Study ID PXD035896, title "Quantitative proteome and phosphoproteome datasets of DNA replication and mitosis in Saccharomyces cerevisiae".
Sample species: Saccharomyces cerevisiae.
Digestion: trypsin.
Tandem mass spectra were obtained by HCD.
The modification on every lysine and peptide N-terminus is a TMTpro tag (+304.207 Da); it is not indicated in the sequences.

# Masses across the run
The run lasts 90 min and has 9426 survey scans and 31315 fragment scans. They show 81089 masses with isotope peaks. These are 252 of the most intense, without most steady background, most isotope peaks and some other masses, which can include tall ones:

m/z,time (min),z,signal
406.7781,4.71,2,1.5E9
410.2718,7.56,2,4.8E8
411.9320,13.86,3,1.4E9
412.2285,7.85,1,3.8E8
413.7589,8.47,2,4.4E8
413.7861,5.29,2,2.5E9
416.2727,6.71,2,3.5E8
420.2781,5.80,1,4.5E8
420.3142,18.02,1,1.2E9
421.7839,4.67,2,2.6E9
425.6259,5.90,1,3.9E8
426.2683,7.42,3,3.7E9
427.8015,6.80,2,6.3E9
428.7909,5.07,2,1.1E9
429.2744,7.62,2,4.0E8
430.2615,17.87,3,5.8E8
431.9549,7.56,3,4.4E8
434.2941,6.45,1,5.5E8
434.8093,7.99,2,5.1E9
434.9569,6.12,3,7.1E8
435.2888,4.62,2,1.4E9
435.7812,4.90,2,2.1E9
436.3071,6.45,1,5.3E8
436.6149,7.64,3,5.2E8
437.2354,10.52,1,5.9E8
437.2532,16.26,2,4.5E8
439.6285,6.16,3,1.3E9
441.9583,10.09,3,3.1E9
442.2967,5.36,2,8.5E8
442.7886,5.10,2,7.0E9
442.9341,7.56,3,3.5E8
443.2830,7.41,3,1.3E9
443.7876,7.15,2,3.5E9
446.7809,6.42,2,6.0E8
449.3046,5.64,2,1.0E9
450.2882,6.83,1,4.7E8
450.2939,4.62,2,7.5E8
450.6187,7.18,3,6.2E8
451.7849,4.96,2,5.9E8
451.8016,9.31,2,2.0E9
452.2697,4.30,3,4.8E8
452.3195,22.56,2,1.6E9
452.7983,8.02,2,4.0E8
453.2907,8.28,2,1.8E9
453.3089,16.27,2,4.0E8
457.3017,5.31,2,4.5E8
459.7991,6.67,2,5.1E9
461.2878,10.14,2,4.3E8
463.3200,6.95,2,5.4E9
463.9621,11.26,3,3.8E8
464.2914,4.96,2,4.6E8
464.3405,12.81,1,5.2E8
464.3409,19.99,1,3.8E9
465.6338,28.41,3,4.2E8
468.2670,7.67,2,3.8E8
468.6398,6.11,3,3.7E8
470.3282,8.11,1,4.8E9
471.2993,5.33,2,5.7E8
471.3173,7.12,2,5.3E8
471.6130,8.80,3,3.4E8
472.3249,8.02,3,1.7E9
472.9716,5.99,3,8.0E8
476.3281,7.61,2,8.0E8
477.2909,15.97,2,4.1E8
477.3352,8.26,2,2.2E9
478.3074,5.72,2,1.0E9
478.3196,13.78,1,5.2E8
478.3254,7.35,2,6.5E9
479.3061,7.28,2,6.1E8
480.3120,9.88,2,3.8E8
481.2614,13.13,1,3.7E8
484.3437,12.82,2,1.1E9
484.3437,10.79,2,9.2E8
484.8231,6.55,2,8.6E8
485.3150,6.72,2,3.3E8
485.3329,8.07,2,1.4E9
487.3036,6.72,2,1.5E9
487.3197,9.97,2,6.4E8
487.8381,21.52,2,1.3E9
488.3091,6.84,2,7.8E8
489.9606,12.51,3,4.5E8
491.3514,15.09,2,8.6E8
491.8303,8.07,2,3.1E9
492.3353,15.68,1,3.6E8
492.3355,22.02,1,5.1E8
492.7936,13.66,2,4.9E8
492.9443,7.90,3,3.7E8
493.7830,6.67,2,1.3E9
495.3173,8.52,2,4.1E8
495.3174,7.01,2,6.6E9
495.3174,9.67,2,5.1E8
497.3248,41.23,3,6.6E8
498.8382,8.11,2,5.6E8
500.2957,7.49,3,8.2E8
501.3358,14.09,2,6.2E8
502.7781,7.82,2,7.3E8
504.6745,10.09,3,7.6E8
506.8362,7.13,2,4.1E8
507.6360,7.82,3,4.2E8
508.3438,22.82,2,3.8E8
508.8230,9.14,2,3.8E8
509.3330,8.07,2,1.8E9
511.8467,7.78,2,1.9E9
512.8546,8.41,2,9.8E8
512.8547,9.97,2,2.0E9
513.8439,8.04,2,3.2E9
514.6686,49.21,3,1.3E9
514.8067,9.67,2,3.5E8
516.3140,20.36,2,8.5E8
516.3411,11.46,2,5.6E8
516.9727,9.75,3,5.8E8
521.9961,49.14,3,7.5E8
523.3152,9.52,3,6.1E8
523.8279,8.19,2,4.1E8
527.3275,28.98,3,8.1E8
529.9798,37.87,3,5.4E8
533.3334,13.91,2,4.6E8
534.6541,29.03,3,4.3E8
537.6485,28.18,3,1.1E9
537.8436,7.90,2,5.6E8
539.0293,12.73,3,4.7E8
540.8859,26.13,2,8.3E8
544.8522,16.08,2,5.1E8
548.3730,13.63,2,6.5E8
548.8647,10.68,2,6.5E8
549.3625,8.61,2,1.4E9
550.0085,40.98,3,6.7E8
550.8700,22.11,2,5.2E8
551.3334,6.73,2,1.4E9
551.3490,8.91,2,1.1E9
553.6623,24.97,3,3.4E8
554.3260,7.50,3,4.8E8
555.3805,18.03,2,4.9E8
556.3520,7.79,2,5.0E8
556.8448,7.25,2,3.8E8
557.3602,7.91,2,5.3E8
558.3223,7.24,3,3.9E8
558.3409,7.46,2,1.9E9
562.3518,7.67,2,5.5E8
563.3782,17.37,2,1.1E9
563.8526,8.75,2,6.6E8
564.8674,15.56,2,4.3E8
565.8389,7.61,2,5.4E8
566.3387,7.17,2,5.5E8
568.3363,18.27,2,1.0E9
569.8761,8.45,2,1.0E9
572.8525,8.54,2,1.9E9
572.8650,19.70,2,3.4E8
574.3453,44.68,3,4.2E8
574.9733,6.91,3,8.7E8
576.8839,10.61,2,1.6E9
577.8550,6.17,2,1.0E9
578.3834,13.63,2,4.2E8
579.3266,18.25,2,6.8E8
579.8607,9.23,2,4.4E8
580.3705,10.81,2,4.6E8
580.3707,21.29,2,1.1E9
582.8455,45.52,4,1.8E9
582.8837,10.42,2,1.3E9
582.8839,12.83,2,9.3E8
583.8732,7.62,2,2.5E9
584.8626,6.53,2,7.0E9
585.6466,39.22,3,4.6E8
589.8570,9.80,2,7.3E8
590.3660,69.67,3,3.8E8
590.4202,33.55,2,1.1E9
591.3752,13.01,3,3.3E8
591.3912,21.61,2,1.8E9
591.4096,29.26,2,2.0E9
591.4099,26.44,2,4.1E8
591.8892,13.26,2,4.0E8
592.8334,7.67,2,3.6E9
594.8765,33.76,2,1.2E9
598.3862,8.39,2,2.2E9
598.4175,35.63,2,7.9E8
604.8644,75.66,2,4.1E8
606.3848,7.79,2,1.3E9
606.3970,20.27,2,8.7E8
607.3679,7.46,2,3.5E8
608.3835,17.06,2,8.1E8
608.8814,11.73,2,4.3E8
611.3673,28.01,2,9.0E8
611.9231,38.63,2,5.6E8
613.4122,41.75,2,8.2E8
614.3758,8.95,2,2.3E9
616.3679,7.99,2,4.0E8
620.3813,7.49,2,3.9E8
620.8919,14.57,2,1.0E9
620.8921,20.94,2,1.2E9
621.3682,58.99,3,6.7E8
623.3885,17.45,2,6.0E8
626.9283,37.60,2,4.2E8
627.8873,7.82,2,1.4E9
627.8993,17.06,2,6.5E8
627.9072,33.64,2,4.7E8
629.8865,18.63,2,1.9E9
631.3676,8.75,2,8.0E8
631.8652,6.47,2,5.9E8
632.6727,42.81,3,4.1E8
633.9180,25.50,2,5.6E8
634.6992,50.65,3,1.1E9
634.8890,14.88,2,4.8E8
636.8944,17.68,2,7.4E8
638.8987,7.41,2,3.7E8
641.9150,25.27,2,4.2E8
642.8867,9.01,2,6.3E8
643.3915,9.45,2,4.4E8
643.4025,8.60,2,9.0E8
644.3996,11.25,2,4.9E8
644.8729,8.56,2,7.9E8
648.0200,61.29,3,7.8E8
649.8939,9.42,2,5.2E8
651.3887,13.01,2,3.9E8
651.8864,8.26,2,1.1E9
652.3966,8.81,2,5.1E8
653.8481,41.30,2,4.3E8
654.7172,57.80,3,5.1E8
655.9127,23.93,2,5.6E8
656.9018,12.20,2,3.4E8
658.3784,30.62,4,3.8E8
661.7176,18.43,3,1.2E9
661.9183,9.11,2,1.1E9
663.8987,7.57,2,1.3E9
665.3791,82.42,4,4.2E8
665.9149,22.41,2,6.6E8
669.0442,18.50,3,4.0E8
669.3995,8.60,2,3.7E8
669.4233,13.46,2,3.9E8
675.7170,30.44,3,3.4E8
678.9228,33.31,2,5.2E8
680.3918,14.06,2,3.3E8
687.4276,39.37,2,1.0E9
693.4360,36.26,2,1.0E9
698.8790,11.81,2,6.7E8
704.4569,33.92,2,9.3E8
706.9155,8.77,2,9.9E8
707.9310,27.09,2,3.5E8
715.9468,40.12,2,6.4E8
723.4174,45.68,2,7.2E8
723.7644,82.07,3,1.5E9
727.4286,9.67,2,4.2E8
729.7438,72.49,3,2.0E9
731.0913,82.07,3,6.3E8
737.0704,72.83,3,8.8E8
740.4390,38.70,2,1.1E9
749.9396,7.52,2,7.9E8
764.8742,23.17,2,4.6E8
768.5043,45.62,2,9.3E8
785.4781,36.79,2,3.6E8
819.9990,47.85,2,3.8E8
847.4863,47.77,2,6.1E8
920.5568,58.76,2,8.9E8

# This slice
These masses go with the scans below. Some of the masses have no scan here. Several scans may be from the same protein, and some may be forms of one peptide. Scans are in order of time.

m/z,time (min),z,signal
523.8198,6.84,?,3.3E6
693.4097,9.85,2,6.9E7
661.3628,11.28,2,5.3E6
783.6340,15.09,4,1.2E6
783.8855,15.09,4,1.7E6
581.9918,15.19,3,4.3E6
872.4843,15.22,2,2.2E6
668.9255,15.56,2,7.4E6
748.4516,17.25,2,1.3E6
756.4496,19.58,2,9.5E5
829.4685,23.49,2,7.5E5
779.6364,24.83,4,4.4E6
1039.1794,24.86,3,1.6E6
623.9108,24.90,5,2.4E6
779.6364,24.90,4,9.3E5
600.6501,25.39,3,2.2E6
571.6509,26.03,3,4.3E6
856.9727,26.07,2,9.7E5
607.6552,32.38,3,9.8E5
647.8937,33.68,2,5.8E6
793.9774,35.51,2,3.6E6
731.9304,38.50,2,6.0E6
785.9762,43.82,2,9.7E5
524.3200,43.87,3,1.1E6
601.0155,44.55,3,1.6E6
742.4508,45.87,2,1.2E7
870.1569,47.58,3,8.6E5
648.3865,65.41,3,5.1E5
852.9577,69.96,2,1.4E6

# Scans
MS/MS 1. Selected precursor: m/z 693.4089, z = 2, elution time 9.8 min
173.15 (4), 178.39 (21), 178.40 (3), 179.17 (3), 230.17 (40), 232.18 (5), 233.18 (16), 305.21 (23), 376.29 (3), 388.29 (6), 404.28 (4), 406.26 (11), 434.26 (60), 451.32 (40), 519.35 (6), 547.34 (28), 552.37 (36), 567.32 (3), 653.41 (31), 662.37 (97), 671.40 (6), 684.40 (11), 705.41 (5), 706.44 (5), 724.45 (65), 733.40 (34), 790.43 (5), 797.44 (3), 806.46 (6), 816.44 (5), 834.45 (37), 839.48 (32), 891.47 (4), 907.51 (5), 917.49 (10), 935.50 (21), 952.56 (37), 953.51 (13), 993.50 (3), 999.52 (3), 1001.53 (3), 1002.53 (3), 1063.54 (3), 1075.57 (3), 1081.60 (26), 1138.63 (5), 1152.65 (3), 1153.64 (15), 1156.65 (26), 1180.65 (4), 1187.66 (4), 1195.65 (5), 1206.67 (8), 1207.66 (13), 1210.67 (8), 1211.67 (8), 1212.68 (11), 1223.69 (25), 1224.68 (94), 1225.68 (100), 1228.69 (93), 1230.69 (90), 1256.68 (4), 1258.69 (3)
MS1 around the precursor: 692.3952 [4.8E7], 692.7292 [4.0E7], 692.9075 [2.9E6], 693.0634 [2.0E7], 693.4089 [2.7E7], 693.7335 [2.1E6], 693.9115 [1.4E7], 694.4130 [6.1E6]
Fragment assignments: [(451.32, "y(1) +K"), (552.37, "y(2) +T"), (653.41, "y(3) +T"), (724.45, "y(4) +A"), (839.48, "y(5) +D"), (952.56, "y(6) +L"), (434.26, "b(1) +E"), (547.34, "b(2) +L"), (662.37, "b(3) +D"), (733.40, "b(4) +A"), (834.45, "b(5) +T"), (935.50, "b(6) +T"), (706.44, "y(4)-H2O"), (816.44, "b(5)-H2O"), (917.49, "b(6)-H2O"), (406.26, "a(1)"), (519.35, "a(2)"), (705.41, "a(4)"), (806.46, "a(5)"), (907.51, "a(6)"), (684.40, "prec-H2O(2+)"), (305.21, "cleaved tag")]
Possible identities:
1. ELDATTK, almost certain

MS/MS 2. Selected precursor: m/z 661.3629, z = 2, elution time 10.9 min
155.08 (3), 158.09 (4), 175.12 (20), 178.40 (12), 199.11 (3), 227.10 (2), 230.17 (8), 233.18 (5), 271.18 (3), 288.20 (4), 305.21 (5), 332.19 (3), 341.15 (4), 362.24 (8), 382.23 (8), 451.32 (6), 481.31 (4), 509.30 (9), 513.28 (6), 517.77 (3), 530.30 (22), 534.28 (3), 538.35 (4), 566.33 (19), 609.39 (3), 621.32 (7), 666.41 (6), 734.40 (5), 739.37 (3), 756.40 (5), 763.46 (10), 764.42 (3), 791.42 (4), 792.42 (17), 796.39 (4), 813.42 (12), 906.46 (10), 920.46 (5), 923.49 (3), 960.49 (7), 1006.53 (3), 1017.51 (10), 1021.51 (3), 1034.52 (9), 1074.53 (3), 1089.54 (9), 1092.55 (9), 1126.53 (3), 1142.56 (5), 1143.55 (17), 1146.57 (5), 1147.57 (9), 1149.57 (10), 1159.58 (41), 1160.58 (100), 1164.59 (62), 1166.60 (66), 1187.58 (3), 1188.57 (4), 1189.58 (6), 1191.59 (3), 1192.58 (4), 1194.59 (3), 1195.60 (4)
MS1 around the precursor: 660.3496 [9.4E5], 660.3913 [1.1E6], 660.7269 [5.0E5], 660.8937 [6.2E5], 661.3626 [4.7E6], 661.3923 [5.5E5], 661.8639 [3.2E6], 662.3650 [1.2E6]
Fragment assignments: [(175.12, "y(1) +R"), (288.20, "y(2) +L"), (530.30, "y(4) +NQ"), (756.40, "y(6) +PE"), (813.42, "y(7) +G"), (960.49, "y(8) +F"), (362.24, "b(1) +G"), (509.30, "b(2) +F"), (566.33, "b(3) +G"), (792.42, "b(5) +PE"), (906.46, "b(6) +N"), (1034.52, "b(7) +Q"), (158.09, "y(1)-NH3"), (271.18, "y(2)-NH3"), (513.28, "y(4)-NH3"), (739.37, "y(6)-NH3"), (796.39, "y(7)-NH3"), (481.31, "a(2)"), (764.42, "a(5)"), (1006.53, "a(7)"), (341.15, "internal PEN"), (305.21, "cleaved tag")]
Possible identities:
1. GFGPENQLR, almost certain

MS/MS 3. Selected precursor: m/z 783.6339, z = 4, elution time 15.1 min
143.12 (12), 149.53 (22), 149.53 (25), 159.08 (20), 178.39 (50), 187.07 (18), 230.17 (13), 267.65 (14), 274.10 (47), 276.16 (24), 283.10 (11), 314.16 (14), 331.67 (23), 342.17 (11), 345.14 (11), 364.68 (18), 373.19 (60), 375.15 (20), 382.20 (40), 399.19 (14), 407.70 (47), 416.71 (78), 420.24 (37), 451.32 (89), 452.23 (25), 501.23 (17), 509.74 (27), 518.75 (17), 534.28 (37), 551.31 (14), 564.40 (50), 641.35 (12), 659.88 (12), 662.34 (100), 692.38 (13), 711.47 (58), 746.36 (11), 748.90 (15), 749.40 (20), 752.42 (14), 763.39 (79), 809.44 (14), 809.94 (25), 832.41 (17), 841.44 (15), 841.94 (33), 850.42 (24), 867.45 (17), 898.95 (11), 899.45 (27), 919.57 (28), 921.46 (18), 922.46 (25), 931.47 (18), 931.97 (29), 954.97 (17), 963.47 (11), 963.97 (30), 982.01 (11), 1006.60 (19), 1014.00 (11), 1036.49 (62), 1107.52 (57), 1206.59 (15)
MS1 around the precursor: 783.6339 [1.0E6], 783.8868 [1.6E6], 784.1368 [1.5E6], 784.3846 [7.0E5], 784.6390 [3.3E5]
Fragment assignments: [(451.32, "y(1) +K"), (564.40, "y(2) +I"), (711.47, "y(3) +F"), (919.57, "y(5) +HA"), (1006.60, "y(6) +S"), (641.35, "y(9)(2+) +GAM(ox)"), (748.90, "y(11)(2+) +NT"), (841.44, "y(13)(2+) +GQ"), (898.95, "y(14)(2+) +D"), (963.47, "y(15)(2+) +E"), (420.24, "b(1) +D"), (534.28, "b(2) +N"), (662.34, "b(3) +Q"), (763.39, "b(4) +T"), (850.42, "b(5) +S"), (921.46, "b(6) +A"), (1036.49, "b(7) +D"), (1107.52, "b(8) +A"), (1206.59, "b(9) +V"), (809.44, "y(13)-CH4SO(2+)"), (931.47, "y(15)-CH4SO(2+)"), (746.36, "b(4)-NH3"), (832.41, "b(5)-H2O"), (159.08, "internal SA"), (187.07, "internal AD"), (274.10, "internal SAD"), (345.14, "internal SADA"), (375.15, "internal TSAD"), (749.40, "y(11)(2+) iso1"), (809.94, "y(13)-CH4SO(2+) iso1"), (931.97, "y(15)-CH4SO(2+) iso1")]
Possible identities:
1. DNQTSADAVEDGQNTGAM(ox)SHAFIK, almost certain

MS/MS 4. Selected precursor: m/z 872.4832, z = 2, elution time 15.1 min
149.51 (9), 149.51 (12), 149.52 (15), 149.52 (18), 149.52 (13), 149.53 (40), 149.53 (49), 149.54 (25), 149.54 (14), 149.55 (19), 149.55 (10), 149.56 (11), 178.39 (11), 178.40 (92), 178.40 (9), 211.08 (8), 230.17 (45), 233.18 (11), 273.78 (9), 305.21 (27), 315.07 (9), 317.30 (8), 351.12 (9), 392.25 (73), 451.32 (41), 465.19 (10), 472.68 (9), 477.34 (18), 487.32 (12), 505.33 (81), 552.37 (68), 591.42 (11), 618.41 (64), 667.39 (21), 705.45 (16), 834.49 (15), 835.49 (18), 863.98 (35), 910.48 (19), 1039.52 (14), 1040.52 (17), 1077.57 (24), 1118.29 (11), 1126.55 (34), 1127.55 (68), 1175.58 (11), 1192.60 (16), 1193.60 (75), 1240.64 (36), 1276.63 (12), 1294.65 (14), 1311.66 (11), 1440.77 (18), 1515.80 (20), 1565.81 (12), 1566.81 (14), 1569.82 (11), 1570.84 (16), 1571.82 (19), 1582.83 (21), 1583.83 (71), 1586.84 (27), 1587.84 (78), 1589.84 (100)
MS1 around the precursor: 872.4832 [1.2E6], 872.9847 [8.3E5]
Fragment assignments: [(451.32, "y(1) +K"), (552.37, "y(2) +T"), (667.39, "y(3) +D"), (910.48, "y(5) +NE"), (1039.52, "y(6) +E"), (1126.55, "y(7) +S"), (392.25, "b(1) +S"), (505.33, "b(2) +L"), (618.41, "b(3) +I"), (705.45, "b(4) +S"), (834.49, "b(5) +E"), (1077.57, "b(7) +NE"), (1192.60, "b(8) +D"), (487.32, "b(2)-H2O"), (1175.58, "b(8)-NH3"), (477.34, "a(2)"), (305.21, "cleaved tag"), (1040.52, "y(6) iso1")]
Possible identities:
1. SLISENEDTK, almost certain

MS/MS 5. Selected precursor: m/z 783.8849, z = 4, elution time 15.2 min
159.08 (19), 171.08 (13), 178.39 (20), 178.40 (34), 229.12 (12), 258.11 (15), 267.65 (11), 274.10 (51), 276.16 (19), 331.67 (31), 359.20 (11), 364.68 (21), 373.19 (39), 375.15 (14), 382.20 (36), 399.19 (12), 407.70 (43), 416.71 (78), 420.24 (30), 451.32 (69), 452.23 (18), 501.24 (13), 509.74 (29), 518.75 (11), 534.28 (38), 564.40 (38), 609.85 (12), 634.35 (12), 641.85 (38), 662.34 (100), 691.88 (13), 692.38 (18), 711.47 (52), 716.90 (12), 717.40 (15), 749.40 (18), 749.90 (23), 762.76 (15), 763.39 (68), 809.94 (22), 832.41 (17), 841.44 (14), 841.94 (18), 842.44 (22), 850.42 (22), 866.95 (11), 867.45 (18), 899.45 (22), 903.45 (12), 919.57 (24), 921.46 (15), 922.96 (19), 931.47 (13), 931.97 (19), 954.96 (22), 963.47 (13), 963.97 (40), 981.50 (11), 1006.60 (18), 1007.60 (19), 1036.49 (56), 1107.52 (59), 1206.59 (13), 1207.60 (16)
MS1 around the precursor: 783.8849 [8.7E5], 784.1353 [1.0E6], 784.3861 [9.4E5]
Fragment assignments: [(451.32, "y(1) +K"), (564.40, "y(2) +I"), (711.47, "y(3) +F"), (919.57, "y(5) +HA"), (1006.60, "y(6) +S"), (691.88, "y(10)(2+)"), (841.44, "y(13)(2+) +GQN"), (963.47, "y(15)(2+) +ED"), (420.24, "b(1) +D"), (534.28, "b(2) +N"), (662.34, "b(3) +Q"), (763.39, "b(4) +T"), (850.42, "b(5) +S"), (921.46, "b(6) +A"), (1036.49, "b(7) +D"), (1107.52, "b(8) +A"), (1206.59, "b(9) +V"), (931.47, "y(15)-CH4SO(2+)"), (954.96, "y(15)-NH3(2+)"), (832.41, "b(5)-H2O"), (903.45, "b(6)-H2O"), (634.35, "a(3)"), (159.08, "internal SA"), (229.12, "internal VE"), (258.11, "internal ADA"), (274.10, "internal SAD"), (375.15, "internal TSAD"), (692.38, "y(10)(2+) iso1"), (841.94, "y(13)(2+) iso1"), (842.44, "y(13)(2+) iso2"), (931.97, "y(15)-CH4SO(2+) iso1"), (963.97, "y(15)(2+) iso1"), (1007.60, "y(6) iso1"), (1207.60, "b(9) iso1")]
Possible identities:
1. DNQTSADAVEDGQNTGAM(ox)SHAFIK as its M+1 isotope, highly likely

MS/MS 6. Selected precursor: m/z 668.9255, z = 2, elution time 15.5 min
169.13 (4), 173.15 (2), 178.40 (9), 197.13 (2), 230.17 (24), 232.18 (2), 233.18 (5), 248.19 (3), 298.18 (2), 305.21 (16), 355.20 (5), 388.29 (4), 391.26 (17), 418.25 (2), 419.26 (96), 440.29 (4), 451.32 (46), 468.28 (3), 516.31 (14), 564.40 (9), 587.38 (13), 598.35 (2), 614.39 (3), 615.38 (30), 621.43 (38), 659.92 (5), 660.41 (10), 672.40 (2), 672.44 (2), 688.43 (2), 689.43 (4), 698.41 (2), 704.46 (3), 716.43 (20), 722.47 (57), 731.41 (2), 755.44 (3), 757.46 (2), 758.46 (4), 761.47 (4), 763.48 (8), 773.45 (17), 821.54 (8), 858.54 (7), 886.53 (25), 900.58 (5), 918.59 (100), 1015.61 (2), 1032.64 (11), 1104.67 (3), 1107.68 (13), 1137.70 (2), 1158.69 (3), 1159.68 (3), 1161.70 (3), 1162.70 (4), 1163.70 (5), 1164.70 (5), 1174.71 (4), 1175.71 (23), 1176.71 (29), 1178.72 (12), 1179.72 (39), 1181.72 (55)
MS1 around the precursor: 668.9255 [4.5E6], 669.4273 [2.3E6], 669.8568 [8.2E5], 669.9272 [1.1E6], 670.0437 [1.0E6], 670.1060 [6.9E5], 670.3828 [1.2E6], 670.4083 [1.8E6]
Fragment assignments: [(451.32, "y(1) +K"), (564.40, "y(2) +I"), (621.43, "y(3) +G"), (722.47, "y(4) +T"), (821.54, "y(5) +V"), (918.59, "y(6) +P"), (419.26, "b(1) +N"), (516.31, "b(2) +P"), (615.38, "b(3) +V"), (716.43, "b(4) +T"), (773.45, "b(5) +G"), (886.53, "b(6) +I"), (704.46, "y(4)-H2O"), (900.58, "y(6)-H2O"), (598.35, "b(3)-NH3"), (698.41, "b(4)-H2O"), (755.44, "b(5)-H2O"), (391.26, "a(1)"), (587.38, "a(3)"), (688.43, "a(4)"), (858.54, "a(6)"), (659.92, "prec-H2O(2+)"), (660.41, "prec-NH3(2+)"), (169.13, "internal PV-CO"), (197.13, "internal PV"), (298.18, "internal PVT"), (355.20, "internal PVTG"), (468.28, "internal PVTGI"), (305.21, "cleaved tag")]
Possible identities:
1. NPVTGIK, almost certain

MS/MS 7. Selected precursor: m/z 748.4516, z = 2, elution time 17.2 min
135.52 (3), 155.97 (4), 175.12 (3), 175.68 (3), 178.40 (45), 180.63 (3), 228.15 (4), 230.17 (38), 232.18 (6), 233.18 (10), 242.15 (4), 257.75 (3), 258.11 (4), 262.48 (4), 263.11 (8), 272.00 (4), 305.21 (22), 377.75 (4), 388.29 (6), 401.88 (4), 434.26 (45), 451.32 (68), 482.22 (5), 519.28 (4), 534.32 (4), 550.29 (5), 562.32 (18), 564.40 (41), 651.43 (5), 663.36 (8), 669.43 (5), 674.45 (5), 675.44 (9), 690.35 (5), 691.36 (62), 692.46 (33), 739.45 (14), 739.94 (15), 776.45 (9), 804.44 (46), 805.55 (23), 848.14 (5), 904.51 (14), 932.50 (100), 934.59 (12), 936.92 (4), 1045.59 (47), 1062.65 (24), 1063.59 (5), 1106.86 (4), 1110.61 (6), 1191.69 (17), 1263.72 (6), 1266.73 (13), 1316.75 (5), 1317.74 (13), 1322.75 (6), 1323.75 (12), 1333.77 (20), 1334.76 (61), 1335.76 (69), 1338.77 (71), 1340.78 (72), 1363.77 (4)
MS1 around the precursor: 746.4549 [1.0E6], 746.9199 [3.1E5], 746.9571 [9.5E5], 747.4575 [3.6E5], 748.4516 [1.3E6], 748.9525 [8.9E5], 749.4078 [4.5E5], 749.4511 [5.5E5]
Fragment assignments: [(451.32, "y(1) +K"), (564.40, "y(2) +I"), (692.46, "y(3) +Q"), (805.55, "y(4) +L"), (934.59, "y(5) +E"), (1062.65, "y(6) +Q"), (434.26, "b(1) +E"), (562.32, "b(2) +Q"), (691.36, "b(3) +E"), (804.44, "b(4) +L"), (932.50, "b(5) +Q"), (1045.59, "b(6) +I"), (674.45, "y(3)-H2O"), (675.44, "y(3)-NH3"), (534.32, "a(2)"), (663.36, "a(3)"), (776.45, "a(4)"), (904.51, "a(5)"), (739.45, "prec-H2O(2+)"), (739.94, "prec-NH3(2+)"), (242.15, "internal LQ"), (258.11, "internal QE"), (305.21, "cleaved tag")]
Possible identities:
1. EQELQIK, highly likely

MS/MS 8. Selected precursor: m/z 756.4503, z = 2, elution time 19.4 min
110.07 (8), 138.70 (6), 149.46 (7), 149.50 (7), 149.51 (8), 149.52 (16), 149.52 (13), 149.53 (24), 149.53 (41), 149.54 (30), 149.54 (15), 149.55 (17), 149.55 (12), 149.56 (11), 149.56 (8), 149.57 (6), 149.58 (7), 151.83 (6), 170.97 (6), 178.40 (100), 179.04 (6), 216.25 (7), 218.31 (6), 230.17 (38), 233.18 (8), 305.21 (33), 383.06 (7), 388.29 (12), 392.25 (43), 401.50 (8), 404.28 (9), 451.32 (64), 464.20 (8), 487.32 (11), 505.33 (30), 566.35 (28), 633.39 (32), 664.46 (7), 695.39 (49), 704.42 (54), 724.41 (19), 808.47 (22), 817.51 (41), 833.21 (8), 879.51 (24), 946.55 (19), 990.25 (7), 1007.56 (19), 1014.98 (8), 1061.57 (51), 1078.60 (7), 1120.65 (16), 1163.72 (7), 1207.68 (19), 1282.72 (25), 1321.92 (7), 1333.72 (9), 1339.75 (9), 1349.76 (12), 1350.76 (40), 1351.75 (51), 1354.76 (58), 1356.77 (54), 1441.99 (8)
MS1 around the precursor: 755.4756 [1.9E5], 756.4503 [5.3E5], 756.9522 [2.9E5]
Fragment assignments: [(451.32, "y(1) +K"), (566.35, "y(2) +D"), (695.39, "y(3) +E"), (808.47, "y(4) +I"), (879.51, "y(5) +A"), (1007.56, "y(6) +Q"), (1120.65, "y(7) +I"), (392.25, "b(1) +S"), (505.33, "b(2) +I"), (633.39, "b(3) +Q"), (704.42, "b(4) +A"), (817.51, "b(5) +I"), (946.55, "b(6) +E"), (1061.57, "b(7) +D"), (487.32, "b(2)-H2O"), (305.21, "cleaved tag")]
Possible identities:
1. SIQAIEDK, almost certain

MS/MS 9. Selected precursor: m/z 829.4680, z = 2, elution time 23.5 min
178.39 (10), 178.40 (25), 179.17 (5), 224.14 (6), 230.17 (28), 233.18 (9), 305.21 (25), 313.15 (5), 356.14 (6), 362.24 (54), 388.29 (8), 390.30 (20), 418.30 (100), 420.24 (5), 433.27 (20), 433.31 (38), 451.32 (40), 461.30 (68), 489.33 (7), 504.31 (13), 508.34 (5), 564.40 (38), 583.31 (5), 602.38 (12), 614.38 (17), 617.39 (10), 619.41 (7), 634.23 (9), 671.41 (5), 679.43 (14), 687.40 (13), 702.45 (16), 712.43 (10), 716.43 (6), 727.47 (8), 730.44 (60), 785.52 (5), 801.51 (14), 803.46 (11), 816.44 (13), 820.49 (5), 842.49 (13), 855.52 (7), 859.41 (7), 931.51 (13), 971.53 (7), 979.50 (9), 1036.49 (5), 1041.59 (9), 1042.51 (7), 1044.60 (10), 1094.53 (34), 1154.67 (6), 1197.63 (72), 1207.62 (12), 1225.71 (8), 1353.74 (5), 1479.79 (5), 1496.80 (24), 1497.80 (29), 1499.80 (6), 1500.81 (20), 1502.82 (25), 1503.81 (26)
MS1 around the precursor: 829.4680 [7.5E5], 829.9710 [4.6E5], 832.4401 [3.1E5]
Fragment assignments: [(451.32, "y(1) +K"), (564.40, "y(2) +L"), (679.43, "y(3) +D"), (842.49, "y(4) +Y"), (971.53, "y(5) +E"), (1197.63, "y(7) +PE"), (362.24, "b(1) +G"), (461.30, "b(2) +V"), (687.40, "b(4) +PE"), (816.44, "b(5) +E"), (979.50, "b(6) +Y"), (1094.53, "b(7) +D"), (1207.62, "b(8) +L"), (433.31, "a(2)"), (356.14, "internal PEE"), (634.23, "internal PEEYD"), (305.21, "cleaved tag")]
Possible identities:
1. GVPEEYDLK, almost certain

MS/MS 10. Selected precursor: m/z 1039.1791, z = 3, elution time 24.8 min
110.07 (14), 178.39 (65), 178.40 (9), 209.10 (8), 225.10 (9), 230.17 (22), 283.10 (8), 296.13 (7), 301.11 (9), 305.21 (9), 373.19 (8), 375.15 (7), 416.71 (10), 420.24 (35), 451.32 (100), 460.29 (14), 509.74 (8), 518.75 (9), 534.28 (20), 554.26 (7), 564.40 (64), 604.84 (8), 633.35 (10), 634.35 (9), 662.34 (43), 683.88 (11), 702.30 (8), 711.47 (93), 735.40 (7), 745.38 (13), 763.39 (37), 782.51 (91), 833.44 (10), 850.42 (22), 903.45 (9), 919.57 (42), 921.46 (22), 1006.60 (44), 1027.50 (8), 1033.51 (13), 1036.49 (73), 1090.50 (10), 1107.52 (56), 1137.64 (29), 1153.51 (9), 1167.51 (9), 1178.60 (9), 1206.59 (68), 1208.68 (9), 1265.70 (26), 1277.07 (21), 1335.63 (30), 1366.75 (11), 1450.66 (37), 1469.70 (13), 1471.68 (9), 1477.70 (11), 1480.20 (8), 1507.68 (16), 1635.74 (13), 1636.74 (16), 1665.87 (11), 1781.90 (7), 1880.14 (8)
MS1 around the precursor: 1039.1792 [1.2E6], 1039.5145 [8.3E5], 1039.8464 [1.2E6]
Relative to scan 3, the neutral mass is about 15.99 Da lighter. Recurring here: that scan's b(7), b(8), b(9), y(1), y(2), y(3), y(5) and y(6). Shifted by that mass, divided by the ion's charge: that scan's y(9)(2+) to 633.35, y(13)(2+) to 833.44.
Fragment assignments: [(451.32, "y(1) +K"), (564.40, "y(2) +I"), (711.47, "y(3) +F"), (782.51, "y(4) +A"), (919.57, "y(5) +H"), (460.29, "y(5)(2+)"), (1006.60, "y(6) +S"), (1137.64, "y(7) +M"), (1208.68, "y(8) +A"), (604.84, "y(8)(2+)"), (1265.70, "y(9) +G"), (633.35, "y(9)(2+)"), (1366.75, "y(10) +T"), (683.88, "y(10)(2+)"), (1665.87, "y(13) +GQN"), (833.44, "y(13)(2+)"), (420.24, "b(1) +D"), (534.28, "b(2) +N"), (662.34, "b(3) +Q"), (763.39, "b(4) +T"), (850.42, "b(5) +S"), (921.46, "b(6) +A"), (1036.49, "b(7) +D"), (1107.52, "b(8) +A"), (1206.59, "b(9) +V"), (1335.63, "b(10) +E"), (1450.66, "b(11) +D"), (1507.68, "b(12) +G"), (1635.74, "b(13) +Q"), (1167.51, "b(20)(2+)"), (745.38, "b(4)-H2O"), (903.45, "b(6)-H2O"), (1090.50, "b(8)-NH3"), (634.35, "a(3)"), (735.40, "a(4)"), (1178.60, "a(9)"), (1033.51, "prec-NH3(3+)"), (209.10, "internal HA"), (225.10, "internal SH"), (296.13, "internal SHA"), (301.11, "internal DGQ"), (375.15, "internal TSAD"), (110.07, "imm(H)"), (305.21, "cleaved tag"), (1636.74, "b(13) iso1")]
Possible identities:
1. DNQTSADAVEDGQNTGAMSHAFIK, almost certain

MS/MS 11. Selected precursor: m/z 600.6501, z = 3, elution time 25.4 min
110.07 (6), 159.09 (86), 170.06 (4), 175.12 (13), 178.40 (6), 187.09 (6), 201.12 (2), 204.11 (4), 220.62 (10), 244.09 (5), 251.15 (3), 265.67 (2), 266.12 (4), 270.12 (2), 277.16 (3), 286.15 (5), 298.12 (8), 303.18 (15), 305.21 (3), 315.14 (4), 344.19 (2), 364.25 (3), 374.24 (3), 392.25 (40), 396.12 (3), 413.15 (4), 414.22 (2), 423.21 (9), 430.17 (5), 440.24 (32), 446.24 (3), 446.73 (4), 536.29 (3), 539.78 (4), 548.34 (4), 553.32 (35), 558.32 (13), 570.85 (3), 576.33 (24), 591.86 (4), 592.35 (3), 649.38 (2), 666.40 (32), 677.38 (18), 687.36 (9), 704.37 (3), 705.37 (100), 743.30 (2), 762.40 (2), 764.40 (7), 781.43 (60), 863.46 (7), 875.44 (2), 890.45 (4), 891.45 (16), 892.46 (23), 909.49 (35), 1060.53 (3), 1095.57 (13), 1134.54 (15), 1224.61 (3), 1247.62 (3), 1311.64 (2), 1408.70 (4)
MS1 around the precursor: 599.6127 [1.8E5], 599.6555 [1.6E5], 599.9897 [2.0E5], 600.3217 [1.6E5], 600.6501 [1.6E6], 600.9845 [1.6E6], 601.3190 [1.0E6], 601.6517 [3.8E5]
Fragment assignments: [(175.12, "y(1) +R"), (303.18, "y(2) +Q"), (440.24, "y(3) +H"), (220.62, "y(3)(2+)"), (553.32, "y(4) +I"), (277.16, "y(4)(2+)"), (666.40, "y(5) +I"), (781.43, "y(6) +D"), (909.49, "y(7) +Q"), (1095.57, "y(8) +W"), (1224.61, "y(9) +E"), (1311.64, "y(10) +S"), (1408.70, "y(11) +P"), (392.25, "b(1) +S"), (576.33, "b(3) +PS"), (705.37, "b(4) +E"), (891.45, "b(5) +W"), (1134.54, "b(7) +QD"), (1247.62, "b(8) +I"), (286.15, "y(2)-NH3"), (423.21, "y(3)-NH3"), (536.29, "y(4)-NH3"), (649.38, "y(5)-NH3"), (764.40, "y(6)-NH3"), (892.46, "y(7)-NH3"), (446.24, "y(7)-H2O(2+)"), (446.73, "y(7)-NH3(2+)"), (539.78, "y(8)-NH3(2+)"), (558.32, "b(3)-H2O"), (687.36, "b(4)-H2O"), (364.25, "a(1)"), (548.34, "a(3)"), (677.38, "a(4)"), (863.46, "a(5)"), (244.09, "internal QD"), (251.15, "internal IH"), (266.12, "internal HQ"), (315.14, "internal WQ"), (430.17, "internal WQD"), (743.30, "internal PSEWQD"), (110.07, "imm(H)"), (159.09, "imm(W)"), (305.21, "cleaved tag")]
Possible identities:
1. SPSEWQDIIHQR, almost certain

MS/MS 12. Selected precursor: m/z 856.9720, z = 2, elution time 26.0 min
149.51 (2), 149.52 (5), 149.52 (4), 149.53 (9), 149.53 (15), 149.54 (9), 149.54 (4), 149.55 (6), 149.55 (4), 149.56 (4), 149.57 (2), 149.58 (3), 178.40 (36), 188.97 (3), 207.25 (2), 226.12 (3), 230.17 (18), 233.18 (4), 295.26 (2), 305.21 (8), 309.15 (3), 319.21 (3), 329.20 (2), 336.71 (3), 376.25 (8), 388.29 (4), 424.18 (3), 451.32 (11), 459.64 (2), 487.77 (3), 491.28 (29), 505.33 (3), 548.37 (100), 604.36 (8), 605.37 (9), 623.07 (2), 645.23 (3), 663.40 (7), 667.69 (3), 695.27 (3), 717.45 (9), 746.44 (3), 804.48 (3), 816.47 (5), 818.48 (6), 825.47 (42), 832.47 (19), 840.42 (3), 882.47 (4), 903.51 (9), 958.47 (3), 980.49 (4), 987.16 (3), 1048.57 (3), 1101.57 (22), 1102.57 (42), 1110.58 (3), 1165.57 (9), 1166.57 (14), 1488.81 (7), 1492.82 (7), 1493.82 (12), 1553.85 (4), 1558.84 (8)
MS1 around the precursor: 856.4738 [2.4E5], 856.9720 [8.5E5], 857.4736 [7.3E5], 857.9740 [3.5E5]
Fragment assignments: [(451.32, "y(1) +K"), (548.37, "y(2) +P"), (663.40, "y(3) +D"), (376.25, "b(1) +A"), (491.28, "b(2) +D"), (604.36, "b(3) +I"), (717.45, "b(4) +L"), (832.47, "b(5) +D"), (903.51, "b(6) +A"), (1165.57, "b(8) +M(ox)D"), (746.44, "y(4)-CH4SO"), (1101.57, "b(8)-CH4SO"), (804.48, "a(5)"), (305.21, "cleaved tag")]
Possible identities:
1. ADILDAM(ox)DPK, almost certain

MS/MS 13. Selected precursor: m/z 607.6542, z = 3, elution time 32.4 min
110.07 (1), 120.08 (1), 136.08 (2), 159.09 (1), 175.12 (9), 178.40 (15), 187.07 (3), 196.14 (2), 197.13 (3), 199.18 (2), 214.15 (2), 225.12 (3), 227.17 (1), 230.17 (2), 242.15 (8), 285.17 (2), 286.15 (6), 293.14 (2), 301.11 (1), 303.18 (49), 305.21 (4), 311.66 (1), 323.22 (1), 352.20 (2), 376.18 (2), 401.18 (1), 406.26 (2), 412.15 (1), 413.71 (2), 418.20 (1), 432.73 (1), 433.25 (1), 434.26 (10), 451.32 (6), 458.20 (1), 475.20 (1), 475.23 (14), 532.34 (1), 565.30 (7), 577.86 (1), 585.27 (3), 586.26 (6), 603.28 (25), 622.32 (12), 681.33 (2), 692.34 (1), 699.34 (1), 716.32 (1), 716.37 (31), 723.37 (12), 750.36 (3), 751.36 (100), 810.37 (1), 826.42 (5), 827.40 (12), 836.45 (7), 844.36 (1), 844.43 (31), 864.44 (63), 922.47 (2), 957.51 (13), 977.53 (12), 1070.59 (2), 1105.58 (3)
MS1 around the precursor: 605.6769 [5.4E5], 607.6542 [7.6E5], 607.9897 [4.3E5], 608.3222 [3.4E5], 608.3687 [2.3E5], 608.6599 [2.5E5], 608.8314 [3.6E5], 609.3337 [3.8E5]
Fragment assignments: [(175.12, "y(1) +R"), (303.18, "y(2) +Q"), (418.20, "y(3) +D"), (475.23, "y(4) +G"), (603.28, "y(5) +Q"), (716.37, "y(6) +L"), (844.43, "y(7) +Q"), (957.51, "y(8) +I"), (1070.59, "y(9) +I"), (434.26, "b(1) +E"), (565.30, "b(2) +M"), (622.32, "b(3) +G"), (751.36, "b(4) +E"), (864.44, "b(5) +I"), (977.53, "b(6) +I"), (1105.58, "b(7) +Q"), (285.17, "y(2)-H2O"), (286.15, "y(2)-NH3"), (401.18, "y(3)-NH3"), (458.20, "y(4)-NH3"), (585.27, "y(5)-H2O"), (586.26, "y(5)-NH3"), (293.14, "y(5)-H2O(2+)"), (699.34, "y(6)-NH3"), (826.42, "y(7)-H2O"), (827.40, "y(7)-NH3"), (413.71, "y(7)-H2O(2+)"), (406.26, "a(1)"), (723.37, "a(4)"), (836.45, "a(5)"), (187.07, "internal GE"), (199.18, "internal II-CO"), (214.15, "internal IQ-CO"), (227.17, "internal II"), (242.15, "internal IQ"), (301.11, "internal QGD"), (305.21, "cleaved tag")]
Possible identities:
1. EMGEIIQLQGDQR, almost certain

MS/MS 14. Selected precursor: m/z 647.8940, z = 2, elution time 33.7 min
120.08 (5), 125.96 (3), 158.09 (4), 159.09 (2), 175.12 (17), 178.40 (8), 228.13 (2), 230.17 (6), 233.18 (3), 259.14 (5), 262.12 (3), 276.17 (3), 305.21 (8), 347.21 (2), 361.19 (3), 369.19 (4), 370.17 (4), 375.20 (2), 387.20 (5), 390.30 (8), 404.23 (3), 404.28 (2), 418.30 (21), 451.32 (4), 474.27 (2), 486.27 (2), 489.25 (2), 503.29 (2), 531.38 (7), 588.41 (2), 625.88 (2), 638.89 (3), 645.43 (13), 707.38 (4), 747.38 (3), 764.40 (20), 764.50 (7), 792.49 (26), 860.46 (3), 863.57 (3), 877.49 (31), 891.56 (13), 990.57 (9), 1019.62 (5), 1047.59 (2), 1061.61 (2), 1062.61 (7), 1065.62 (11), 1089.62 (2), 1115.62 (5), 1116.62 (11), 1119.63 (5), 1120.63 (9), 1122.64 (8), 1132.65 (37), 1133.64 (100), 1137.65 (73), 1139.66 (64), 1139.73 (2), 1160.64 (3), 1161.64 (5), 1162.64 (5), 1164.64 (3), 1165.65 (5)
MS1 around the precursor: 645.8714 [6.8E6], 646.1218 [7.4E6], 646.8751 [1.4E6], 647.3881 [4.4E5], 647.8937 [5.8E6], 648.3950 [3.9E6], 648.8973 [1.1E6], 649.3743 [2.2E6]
Fragment assignments: [(175.12, "y(1) +R"), (276.17, "y(2) +T"), (404.23, "y(3) +Q"), (503.29, "y(4) +V"), (707.38, "y(6) +GF"), (764.40, "y(7) +G"), (877.49, "y(8) +I"), (418.30, "b(1) +L"), (531.38, "b(2) +I"), (588.41, "b(3) +G"), (645.43, "b(4) +G"), (792.49, "b(5) +F"), (891.56, "b(6) +V"), (1019.62, "b(7) +Q"), (158.09, "y(1)-NH3"), (259.14, "y(2)-NH3"), (387.20, "y(3)-NH3"), (486.27, "y(4)-NH3"), (747.38, "y(7)-NH3"), (860.46, "y(8)-NH3"), (390.30, "a(1)"), (764.50, "a(5)"), (863.57, "a(6)"), (638.89, "prec-H2O(2+)"), (228.13, "internal IGG"), (262.12, "internal GGF"), (361.19, "internal GGFV"), (375.20, "internal FVQ"), (120.08, "imm(F)"), (305.21, "cleaved tag")]
Possible identities:
1. LIGGFVQTR, almost certain

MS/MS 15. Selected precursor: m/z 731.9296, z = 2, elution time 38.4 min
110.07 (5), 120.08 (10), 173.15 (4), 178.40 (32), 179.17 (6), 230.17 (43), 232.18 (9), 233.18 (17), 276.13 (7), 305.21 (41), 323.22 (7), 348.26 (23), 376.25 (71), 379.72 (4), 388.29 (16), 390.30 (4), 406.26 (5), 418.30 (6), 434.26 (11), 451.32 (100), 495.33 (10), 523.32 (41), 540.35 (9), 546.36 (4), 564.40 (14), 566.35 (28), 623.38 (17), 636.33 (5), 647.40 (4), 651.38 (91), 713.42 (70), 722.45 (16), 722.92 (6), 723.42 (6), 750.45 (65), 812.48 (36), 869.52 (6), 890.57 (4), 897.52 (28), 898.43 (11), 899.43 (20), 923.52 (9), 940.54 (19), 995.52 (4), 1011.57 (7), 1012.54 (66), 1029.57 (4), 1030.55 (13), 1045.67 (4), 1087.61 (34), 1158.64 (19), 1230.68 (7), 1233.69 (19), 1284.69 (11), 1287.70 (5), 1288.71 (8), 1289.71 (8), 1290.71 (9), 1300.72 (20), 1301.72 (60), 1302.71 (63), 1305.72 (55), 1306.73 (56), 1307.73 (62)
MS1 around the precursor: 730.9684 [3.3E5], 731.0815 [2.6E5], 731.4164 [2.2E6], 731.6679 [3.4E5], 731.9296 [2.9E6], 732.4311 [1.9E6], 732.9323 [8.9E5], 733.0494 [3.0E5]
Fragment assignments: [(451.32, "y(1) +K"), (566.35, "y(2) +D"), (713.42, "y(3) +F"), (812.48, "y(4) +V"), (940.54, "y(5) +Q"), (1087.61, "y(6) +F"), (376.25, "b(1) +A"), (523.32, "b(2) +F"), (651.38, "b(3) +Q"), (750.45, "b(4) +V"), (897.52, "b(5) +F"), (1012.54, "b(6) +D"), (923.52, "y(5)-NH3"), (995.52, "b(6)-NH3"), (348.26, "a(1)"), (495.33, "a(2)"), (623.38, "a(3)"), (722.45, "a(4)"), (869.52, "a(5)"), (722.92, "prec-H2O(2+)"), (723.42, "prec-NH3(2+)"), (276.13, "internal FQ"), (120.08, "imm(F)"), (305.21, "cleaved tag")]
Possible identities:
1. AFQVFDK, almost certain

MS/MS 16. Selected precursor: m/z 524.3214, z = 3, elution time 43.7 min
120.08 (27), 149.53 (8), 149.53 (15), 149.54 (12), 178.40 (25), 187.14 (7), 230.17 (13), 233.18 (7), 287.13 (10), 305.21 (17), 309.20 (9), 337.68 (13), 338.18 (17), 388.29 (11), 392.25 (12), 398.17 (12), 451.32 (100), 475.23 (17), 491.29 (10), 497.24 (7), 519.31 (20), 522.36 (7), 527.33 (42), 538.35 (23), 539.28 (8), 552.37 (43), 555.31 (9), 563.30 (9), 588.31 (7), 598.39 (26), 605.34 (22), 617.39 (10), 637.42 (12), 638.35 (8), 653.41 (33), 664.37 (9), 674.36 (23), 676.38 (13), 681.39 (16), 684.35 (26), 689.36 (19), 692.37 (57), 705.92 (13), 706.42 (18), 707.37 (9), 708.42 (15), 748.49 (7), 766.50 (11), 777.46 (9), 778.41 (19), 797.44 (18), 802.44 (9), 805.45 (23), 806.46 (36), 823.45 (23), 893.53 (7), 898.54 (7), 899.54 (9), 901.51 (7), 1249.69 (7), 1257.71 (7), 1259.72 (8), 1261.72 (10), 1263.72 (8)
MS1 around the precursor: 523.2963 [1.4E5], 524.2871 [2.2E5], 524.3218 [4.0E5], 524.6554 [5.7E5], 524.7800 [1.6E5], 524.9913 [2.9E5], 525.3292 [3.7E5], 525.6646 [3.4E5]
Fragment assignments: [(451.32, "y(1) +K"), (552.37, "y(2) +T"), (653.41, "y(3) +T"), (766.50, "y(4) +L"), (491.29, "b(1) +W"), (605.34, "b(2) +N"), (692.37, "b(3) +S"), (805.45, "b(4) +L"), (748.49, "y(4)-H2O"), (588.31, "b(2)-NH3"), (674.36, "b(3)-H2O"), (901.51, "b(5)-NH3"), (664.37, "a(3)"), (777.46, "a(4)"), (305.21, "cleaved tag")]
Possible identities:
1. WNSLLTTK, almost certain

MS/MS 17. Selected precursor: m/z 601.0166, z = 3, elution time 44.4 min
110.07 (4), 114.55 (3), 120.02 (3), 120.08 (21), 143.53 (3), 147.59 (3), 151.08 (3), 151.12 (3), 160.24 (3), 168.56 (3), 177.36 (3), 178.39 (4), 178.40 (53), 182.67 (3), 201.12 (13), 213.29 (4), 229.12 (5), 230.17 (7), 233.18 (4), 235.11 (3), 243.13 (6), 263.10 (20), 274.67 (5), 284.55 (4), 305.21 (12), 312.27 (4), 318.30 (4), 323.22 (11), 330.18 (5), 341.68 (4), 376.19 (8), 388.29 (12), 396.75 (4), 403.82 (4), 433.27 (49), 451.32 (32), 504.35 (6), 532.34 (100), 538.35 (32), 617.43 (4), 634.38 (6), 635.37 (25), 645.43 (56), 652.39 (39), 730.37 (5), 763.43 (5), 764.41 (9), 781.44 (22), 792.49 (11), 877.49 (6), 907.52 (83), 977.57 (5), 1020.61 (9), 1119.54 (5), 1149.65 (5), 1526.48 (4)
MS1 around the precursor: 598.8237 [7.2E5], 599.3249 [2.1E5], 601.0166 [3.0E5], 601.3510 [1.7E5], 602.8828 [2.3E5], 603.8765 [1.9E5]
Fragment assignments: [(451.32, "y(1) +K"), (538.35, "y(2) +S"), (652.39, "y(3) +N"), (781.44, "y(4) +E"), (433.27, "b(1) +Q"), (532.34, "b(2) +V"), (645.43, "b(3) +I"), (792.49, "b(4) +F"), (907.52, "b(5) +D"), (1020.61, "b(6) +L"), (1149.65, "b(7) +E"), (634.38, "y(3)-H2O"), (635.37, "y(3)-NH3"), (763.43, "y(4)-H2O"), (764.41, "y(4)-NH3"), (877.49, "y(5)-NH3"), (504.35, "a(2)"), (617.43, "a(3)"), (201.12, "internal DL-CO"), (229.12, "internal DL"), (235.11, "internal FD-CO"), (243.13, "internal LE"), (263.10, "internal FD"), (376.19, "internal IFD"), (120.08, "imm(F)"), (305.21, "cleaved tag")]
Possible identities:
1. QVIFDLENSK, almost certain

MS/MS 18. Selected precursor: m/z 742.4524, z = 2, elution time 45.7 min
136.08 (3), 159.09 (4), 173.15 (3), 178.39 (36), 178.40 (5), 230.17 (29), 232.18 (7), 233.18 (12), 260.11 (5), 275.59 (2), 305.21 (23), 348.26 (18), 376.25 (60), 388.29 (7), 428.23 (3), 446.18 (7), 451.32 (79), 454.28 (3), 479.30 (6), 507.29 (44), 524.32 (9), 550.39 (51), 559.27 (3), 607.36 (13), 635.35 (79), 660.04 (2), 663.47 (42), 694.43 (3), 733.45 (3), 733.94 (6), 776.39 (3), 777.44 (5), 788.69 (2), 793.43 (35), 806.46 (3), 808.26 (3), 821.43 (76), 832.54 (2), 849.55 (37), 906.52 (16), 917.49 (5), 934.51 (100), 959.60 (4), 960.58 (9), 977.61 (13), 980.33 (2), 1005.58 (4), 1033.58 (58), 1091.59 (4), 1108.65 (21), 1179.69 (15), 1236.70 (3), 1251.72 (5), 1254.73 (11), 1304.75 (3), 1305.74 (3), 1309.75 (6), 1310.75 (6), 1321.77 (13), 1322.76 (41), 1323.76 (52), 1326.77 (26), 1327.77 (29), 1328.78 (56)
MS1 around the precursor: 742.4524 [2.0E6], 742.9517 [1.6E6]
Fragment assignments: [(451.32, "y(1) +K"), (550.39, "y(2) +V"), (663.47, "y(3) +L"), (849.55, "y(4) +W"), (977.61, "y(5) +Q"), (1108.65, "y(6) +M"), (376.25, "b(1) +A"), (507.29, "b(2) +M"), (635.35, "b(3) +Q"), (821.43, "b(4) +W"), (934.51, "b(5) +L"), (1033.58, "b(6) +V"), (960.58, "y(5)-NH3"), (917.49, "b(5)-NH3"), (348.26, "a(1)"), (479.30, "a(2)"), (607.36, "a(3)"), (793.43, "a(4)"), (906.52, "a(5)"), (1005.58, "a(6)"), (733.45, "prec-H2O(2+)"), (733.94, "prec-NH3(2+)"), (260.11, "internal MQ"), (428.23, "internal QWL"), (446.18, "internal MQW"), (559.27, "internal MQWL"), (159.09, "imm(W)"), (305.21, "cleaved tag")]
Possible identities:
1. AMQWLVK, almost certain

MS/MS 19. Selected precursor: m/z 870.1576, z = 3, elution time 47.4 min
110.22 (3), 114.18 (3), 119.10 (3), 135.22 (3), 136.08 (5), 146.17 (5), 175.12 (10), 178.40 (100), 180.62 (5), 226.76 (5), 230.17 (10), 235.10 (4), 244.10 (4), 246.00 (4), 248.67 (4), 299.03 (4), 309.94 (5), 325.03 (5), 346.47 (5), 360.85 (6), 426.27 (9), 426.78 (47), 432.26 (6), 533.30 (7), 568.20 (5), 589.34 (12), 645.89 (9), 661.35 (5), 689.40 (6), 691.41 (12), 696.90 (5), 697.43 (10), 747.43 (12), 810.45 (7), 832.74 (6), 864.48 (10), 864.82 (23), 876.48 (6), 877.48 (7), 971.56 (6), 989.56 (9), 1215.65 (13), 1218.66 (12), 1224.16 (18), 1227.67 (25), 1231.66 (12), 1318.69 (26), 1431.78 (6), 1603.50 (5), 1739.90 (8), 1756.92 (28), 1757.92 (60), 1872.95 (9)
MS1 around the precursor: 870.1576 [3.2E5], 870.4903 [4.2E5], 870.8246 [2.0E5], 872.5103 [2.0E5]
Fragment assignments: [(175.12, "y(1) +R"), (432.26, "y(4) +GSI"), (533.30, "y(5) +T"), (747.43, "y(7) +TL"), (876.48, "y(8) +E"), (989.56, "y(9) +L"), (1231.66, "y(11) +NQ"), (1318.69, "y(12) +S"), (1431.78, "y(13) +L"), (1756.92, "y(16) +PNN"), (426.78, "b(2)(2+) +KD"), (589.34, "b(5)(2+) +PNN"), (645.89, "b(6)(2+) +L"), (689.40, "b(7)(2+) +S"), (810.45, "b(9)(2+) +NQ"), (1739.90, "y(16)-NH3"), (864.48, "prec-NH3(3+)"), (864.82, "prec-NH3(3+) iso1")]
Possible identities:
1. KDPNNLSNQLETLTGSIR, almost certain

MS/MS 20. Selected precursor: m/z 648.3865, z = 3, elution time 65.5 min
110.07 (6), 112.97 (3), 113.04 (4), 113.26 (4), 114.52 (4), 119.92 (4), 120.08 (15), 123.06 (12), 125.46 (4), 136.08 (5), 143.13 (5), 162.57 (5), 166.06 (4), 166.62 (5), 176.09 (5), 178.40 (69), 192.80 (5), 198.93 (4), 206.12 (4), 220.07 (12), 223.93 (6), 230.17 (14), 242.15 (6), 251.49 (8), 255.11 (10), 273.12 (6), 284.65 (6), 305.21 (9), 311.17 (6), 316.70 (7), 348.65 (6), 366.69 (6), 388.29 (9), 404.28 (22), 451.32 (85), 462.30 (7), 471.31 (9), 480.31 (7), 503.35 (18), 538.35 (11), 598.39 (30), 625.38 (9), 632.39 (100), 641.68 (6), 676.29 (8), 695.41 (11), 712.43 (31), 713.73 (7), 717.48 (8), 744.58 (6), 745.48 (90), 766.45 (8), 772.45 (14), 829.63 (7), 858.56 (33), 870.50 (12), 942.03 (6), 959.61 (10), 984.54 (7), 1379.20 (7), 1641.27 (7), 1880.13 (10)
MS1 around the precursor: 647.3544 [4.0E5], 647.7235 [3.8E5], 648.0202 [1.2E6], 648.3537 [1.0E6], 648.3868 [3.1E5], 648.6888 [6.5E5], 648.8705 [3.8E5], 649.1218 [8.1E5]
Fragment assignments: [(451.32, "y(1) +K"), (598.39, "y(2) +F"), (712.43, "y(3) +N"), (870.50, "y(5) +GT"), (984.54, "y(6) +N"), (404.28, "b(1) +V"), (503.35, "b(2) +V"), (632.39, "b(3) +E"), (745.48, "b(4) +L"), (858.56, "b(5) +L"), (959.61, "b(6) +T"), (695.41, "y(3)-NH3"), (717.48, "a(4)"), (255.11, "internal TNG-H2O"), (273.12, "internal TNG"), (120.08, "imm(F)"), (305.21, "cleaved tag")]
Possible identities:
1. VVELLTNGTNFK, almost certain

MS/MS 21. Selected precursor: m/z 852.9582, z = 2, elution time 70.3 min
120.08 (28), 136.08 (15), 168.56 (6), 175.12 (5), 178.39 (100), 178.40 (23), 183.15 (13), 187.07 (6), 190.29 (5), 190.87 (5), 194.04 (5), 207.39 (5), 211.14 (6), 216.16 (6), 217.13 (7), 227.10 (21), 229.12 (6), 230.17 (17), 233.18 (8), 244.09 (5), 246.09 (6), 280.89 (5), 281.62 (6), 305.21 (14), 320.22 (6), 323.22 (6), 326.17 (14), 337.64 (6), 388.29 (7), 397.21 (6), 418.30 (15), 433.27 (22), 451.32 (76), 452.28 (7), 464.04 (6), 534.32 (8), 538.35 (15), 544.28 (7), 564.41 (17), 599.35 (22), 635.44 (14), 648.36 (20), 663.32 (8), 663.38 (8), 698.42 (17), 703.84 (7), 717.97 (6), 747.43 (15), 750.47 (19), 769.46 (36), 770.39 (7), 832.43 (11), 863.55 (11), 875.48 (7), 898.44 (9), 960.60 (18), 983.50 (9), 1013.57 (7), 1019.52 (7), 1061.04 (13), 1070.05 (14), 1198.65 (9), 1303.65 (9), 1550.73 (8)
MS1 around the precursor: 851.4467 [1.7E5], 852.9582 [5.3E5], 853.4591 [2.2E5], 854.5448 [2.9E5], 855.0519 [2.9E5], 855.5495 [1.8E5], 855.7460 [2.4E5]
Fragment assignments: none
Possible identities: none found

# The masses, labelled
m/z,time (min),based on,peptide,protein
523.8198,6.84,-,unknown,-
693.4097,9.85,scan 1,ELDATTK,MLC1
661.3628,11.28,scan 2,GFGPENQLR,TIM12
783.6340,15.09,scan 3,DNQTSADAVEDGQNTGAM(ox)SHAFIK,MCA1
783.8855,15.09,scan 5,DNQTSADAVEDGQNTGAM(ox)SHAFIK as its M+1 isotope,MCA1
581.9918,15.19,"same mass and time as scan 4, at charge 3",SLISENEDTK,CSE2
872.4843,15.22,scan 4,SLISENEDTK,CSE2
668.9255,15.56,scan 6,NPVTGIK,IMD4
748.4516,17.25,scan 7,EQELQIK,CSE2
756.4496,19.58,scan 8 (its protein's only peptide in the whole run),SIQAIEDK,YOR304C-A (rests on one peptide)
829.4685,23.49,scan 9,GVPEEYDLK,SUI1
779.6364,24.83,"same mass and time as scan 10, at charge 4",DNQTSADAVEDGQNTGAMSHAFIK,MCA1
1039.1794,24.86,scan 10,DNQTSADAVEDGQNTGAMSHAFIK,MCA1
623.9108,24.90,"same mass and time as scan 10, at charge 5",DNQTSADAVEDGQNTGAMSHAFIK,MCA1
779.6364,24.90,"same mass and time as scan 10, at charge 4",DNQTSADAVEDGQNTGAMSHAFIK,MCA1
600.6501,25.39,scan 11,SPSEWQDIIHQR,CSE2
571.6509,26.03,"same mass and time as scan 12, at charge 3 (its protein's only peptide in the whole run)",ADILDAM(ox)DPK,COA6 (rests on one peptide)
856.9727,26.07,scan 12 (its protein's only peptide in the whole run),ADILDAM(ox)DPK,COA6 (rests on one peptide)
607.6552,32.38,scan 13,EMGEIIQLQGDQR,SUI1
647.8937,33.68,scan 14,LIGGFVQTR,TIM12
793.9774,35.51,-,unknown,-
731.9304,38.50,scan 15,AFQVFDK,MLC1
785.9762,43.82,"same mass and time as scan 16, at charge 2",WNSLLTTK,LAP3
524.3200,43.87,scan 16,WNSLLTTK,LAP3
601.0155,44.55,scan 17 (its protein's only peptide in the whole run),QVIFDLENSK,AMD1 (rests on one peptide)
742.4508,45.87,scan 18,AMQWLVK,MCA1
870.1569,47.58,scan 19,KDPNNLSNQLETLTGSIR,CSE2
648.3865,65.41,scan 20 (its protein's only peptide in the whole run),VVELLTNGTNFK,GPT2 (rests on one peptide)
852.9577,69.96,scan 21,unknown,-

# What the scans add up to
- Scans 1 and 15: 2 peptides of Myosin light chain 1 (MLC1, P53141). These scans cover residues 74-80 and 89-95 of its 149 residues.
- Scans 2 and 14: 2 peptides of Mitochondrial import inner membrane translocase subunit TIM12 (TIM12, P32830). These scans cover residues 76-93 of its 109 residues.
- Scans 3, 5, 10 and 18: 2 peptides of Metacaspase-1 (MCA1, Q08601). These scans cover residues 199-205 and 364-387 of its 432 residues.
- Scans 4, 7, 11 and 19: 4 peptides of Mediator of RNA polymerase II transcription subunit 9 (CSE2, P33308). These scans cover residues 78-95, 103-112 and 118-136 of its 149 residues.
- Scans 9 and 13: 2 peptides of Eukaryotic translation initiation factor eIF-1 (SUI1, P32911). These scans cover residues 44-52 and 73-85 of its 108 residues.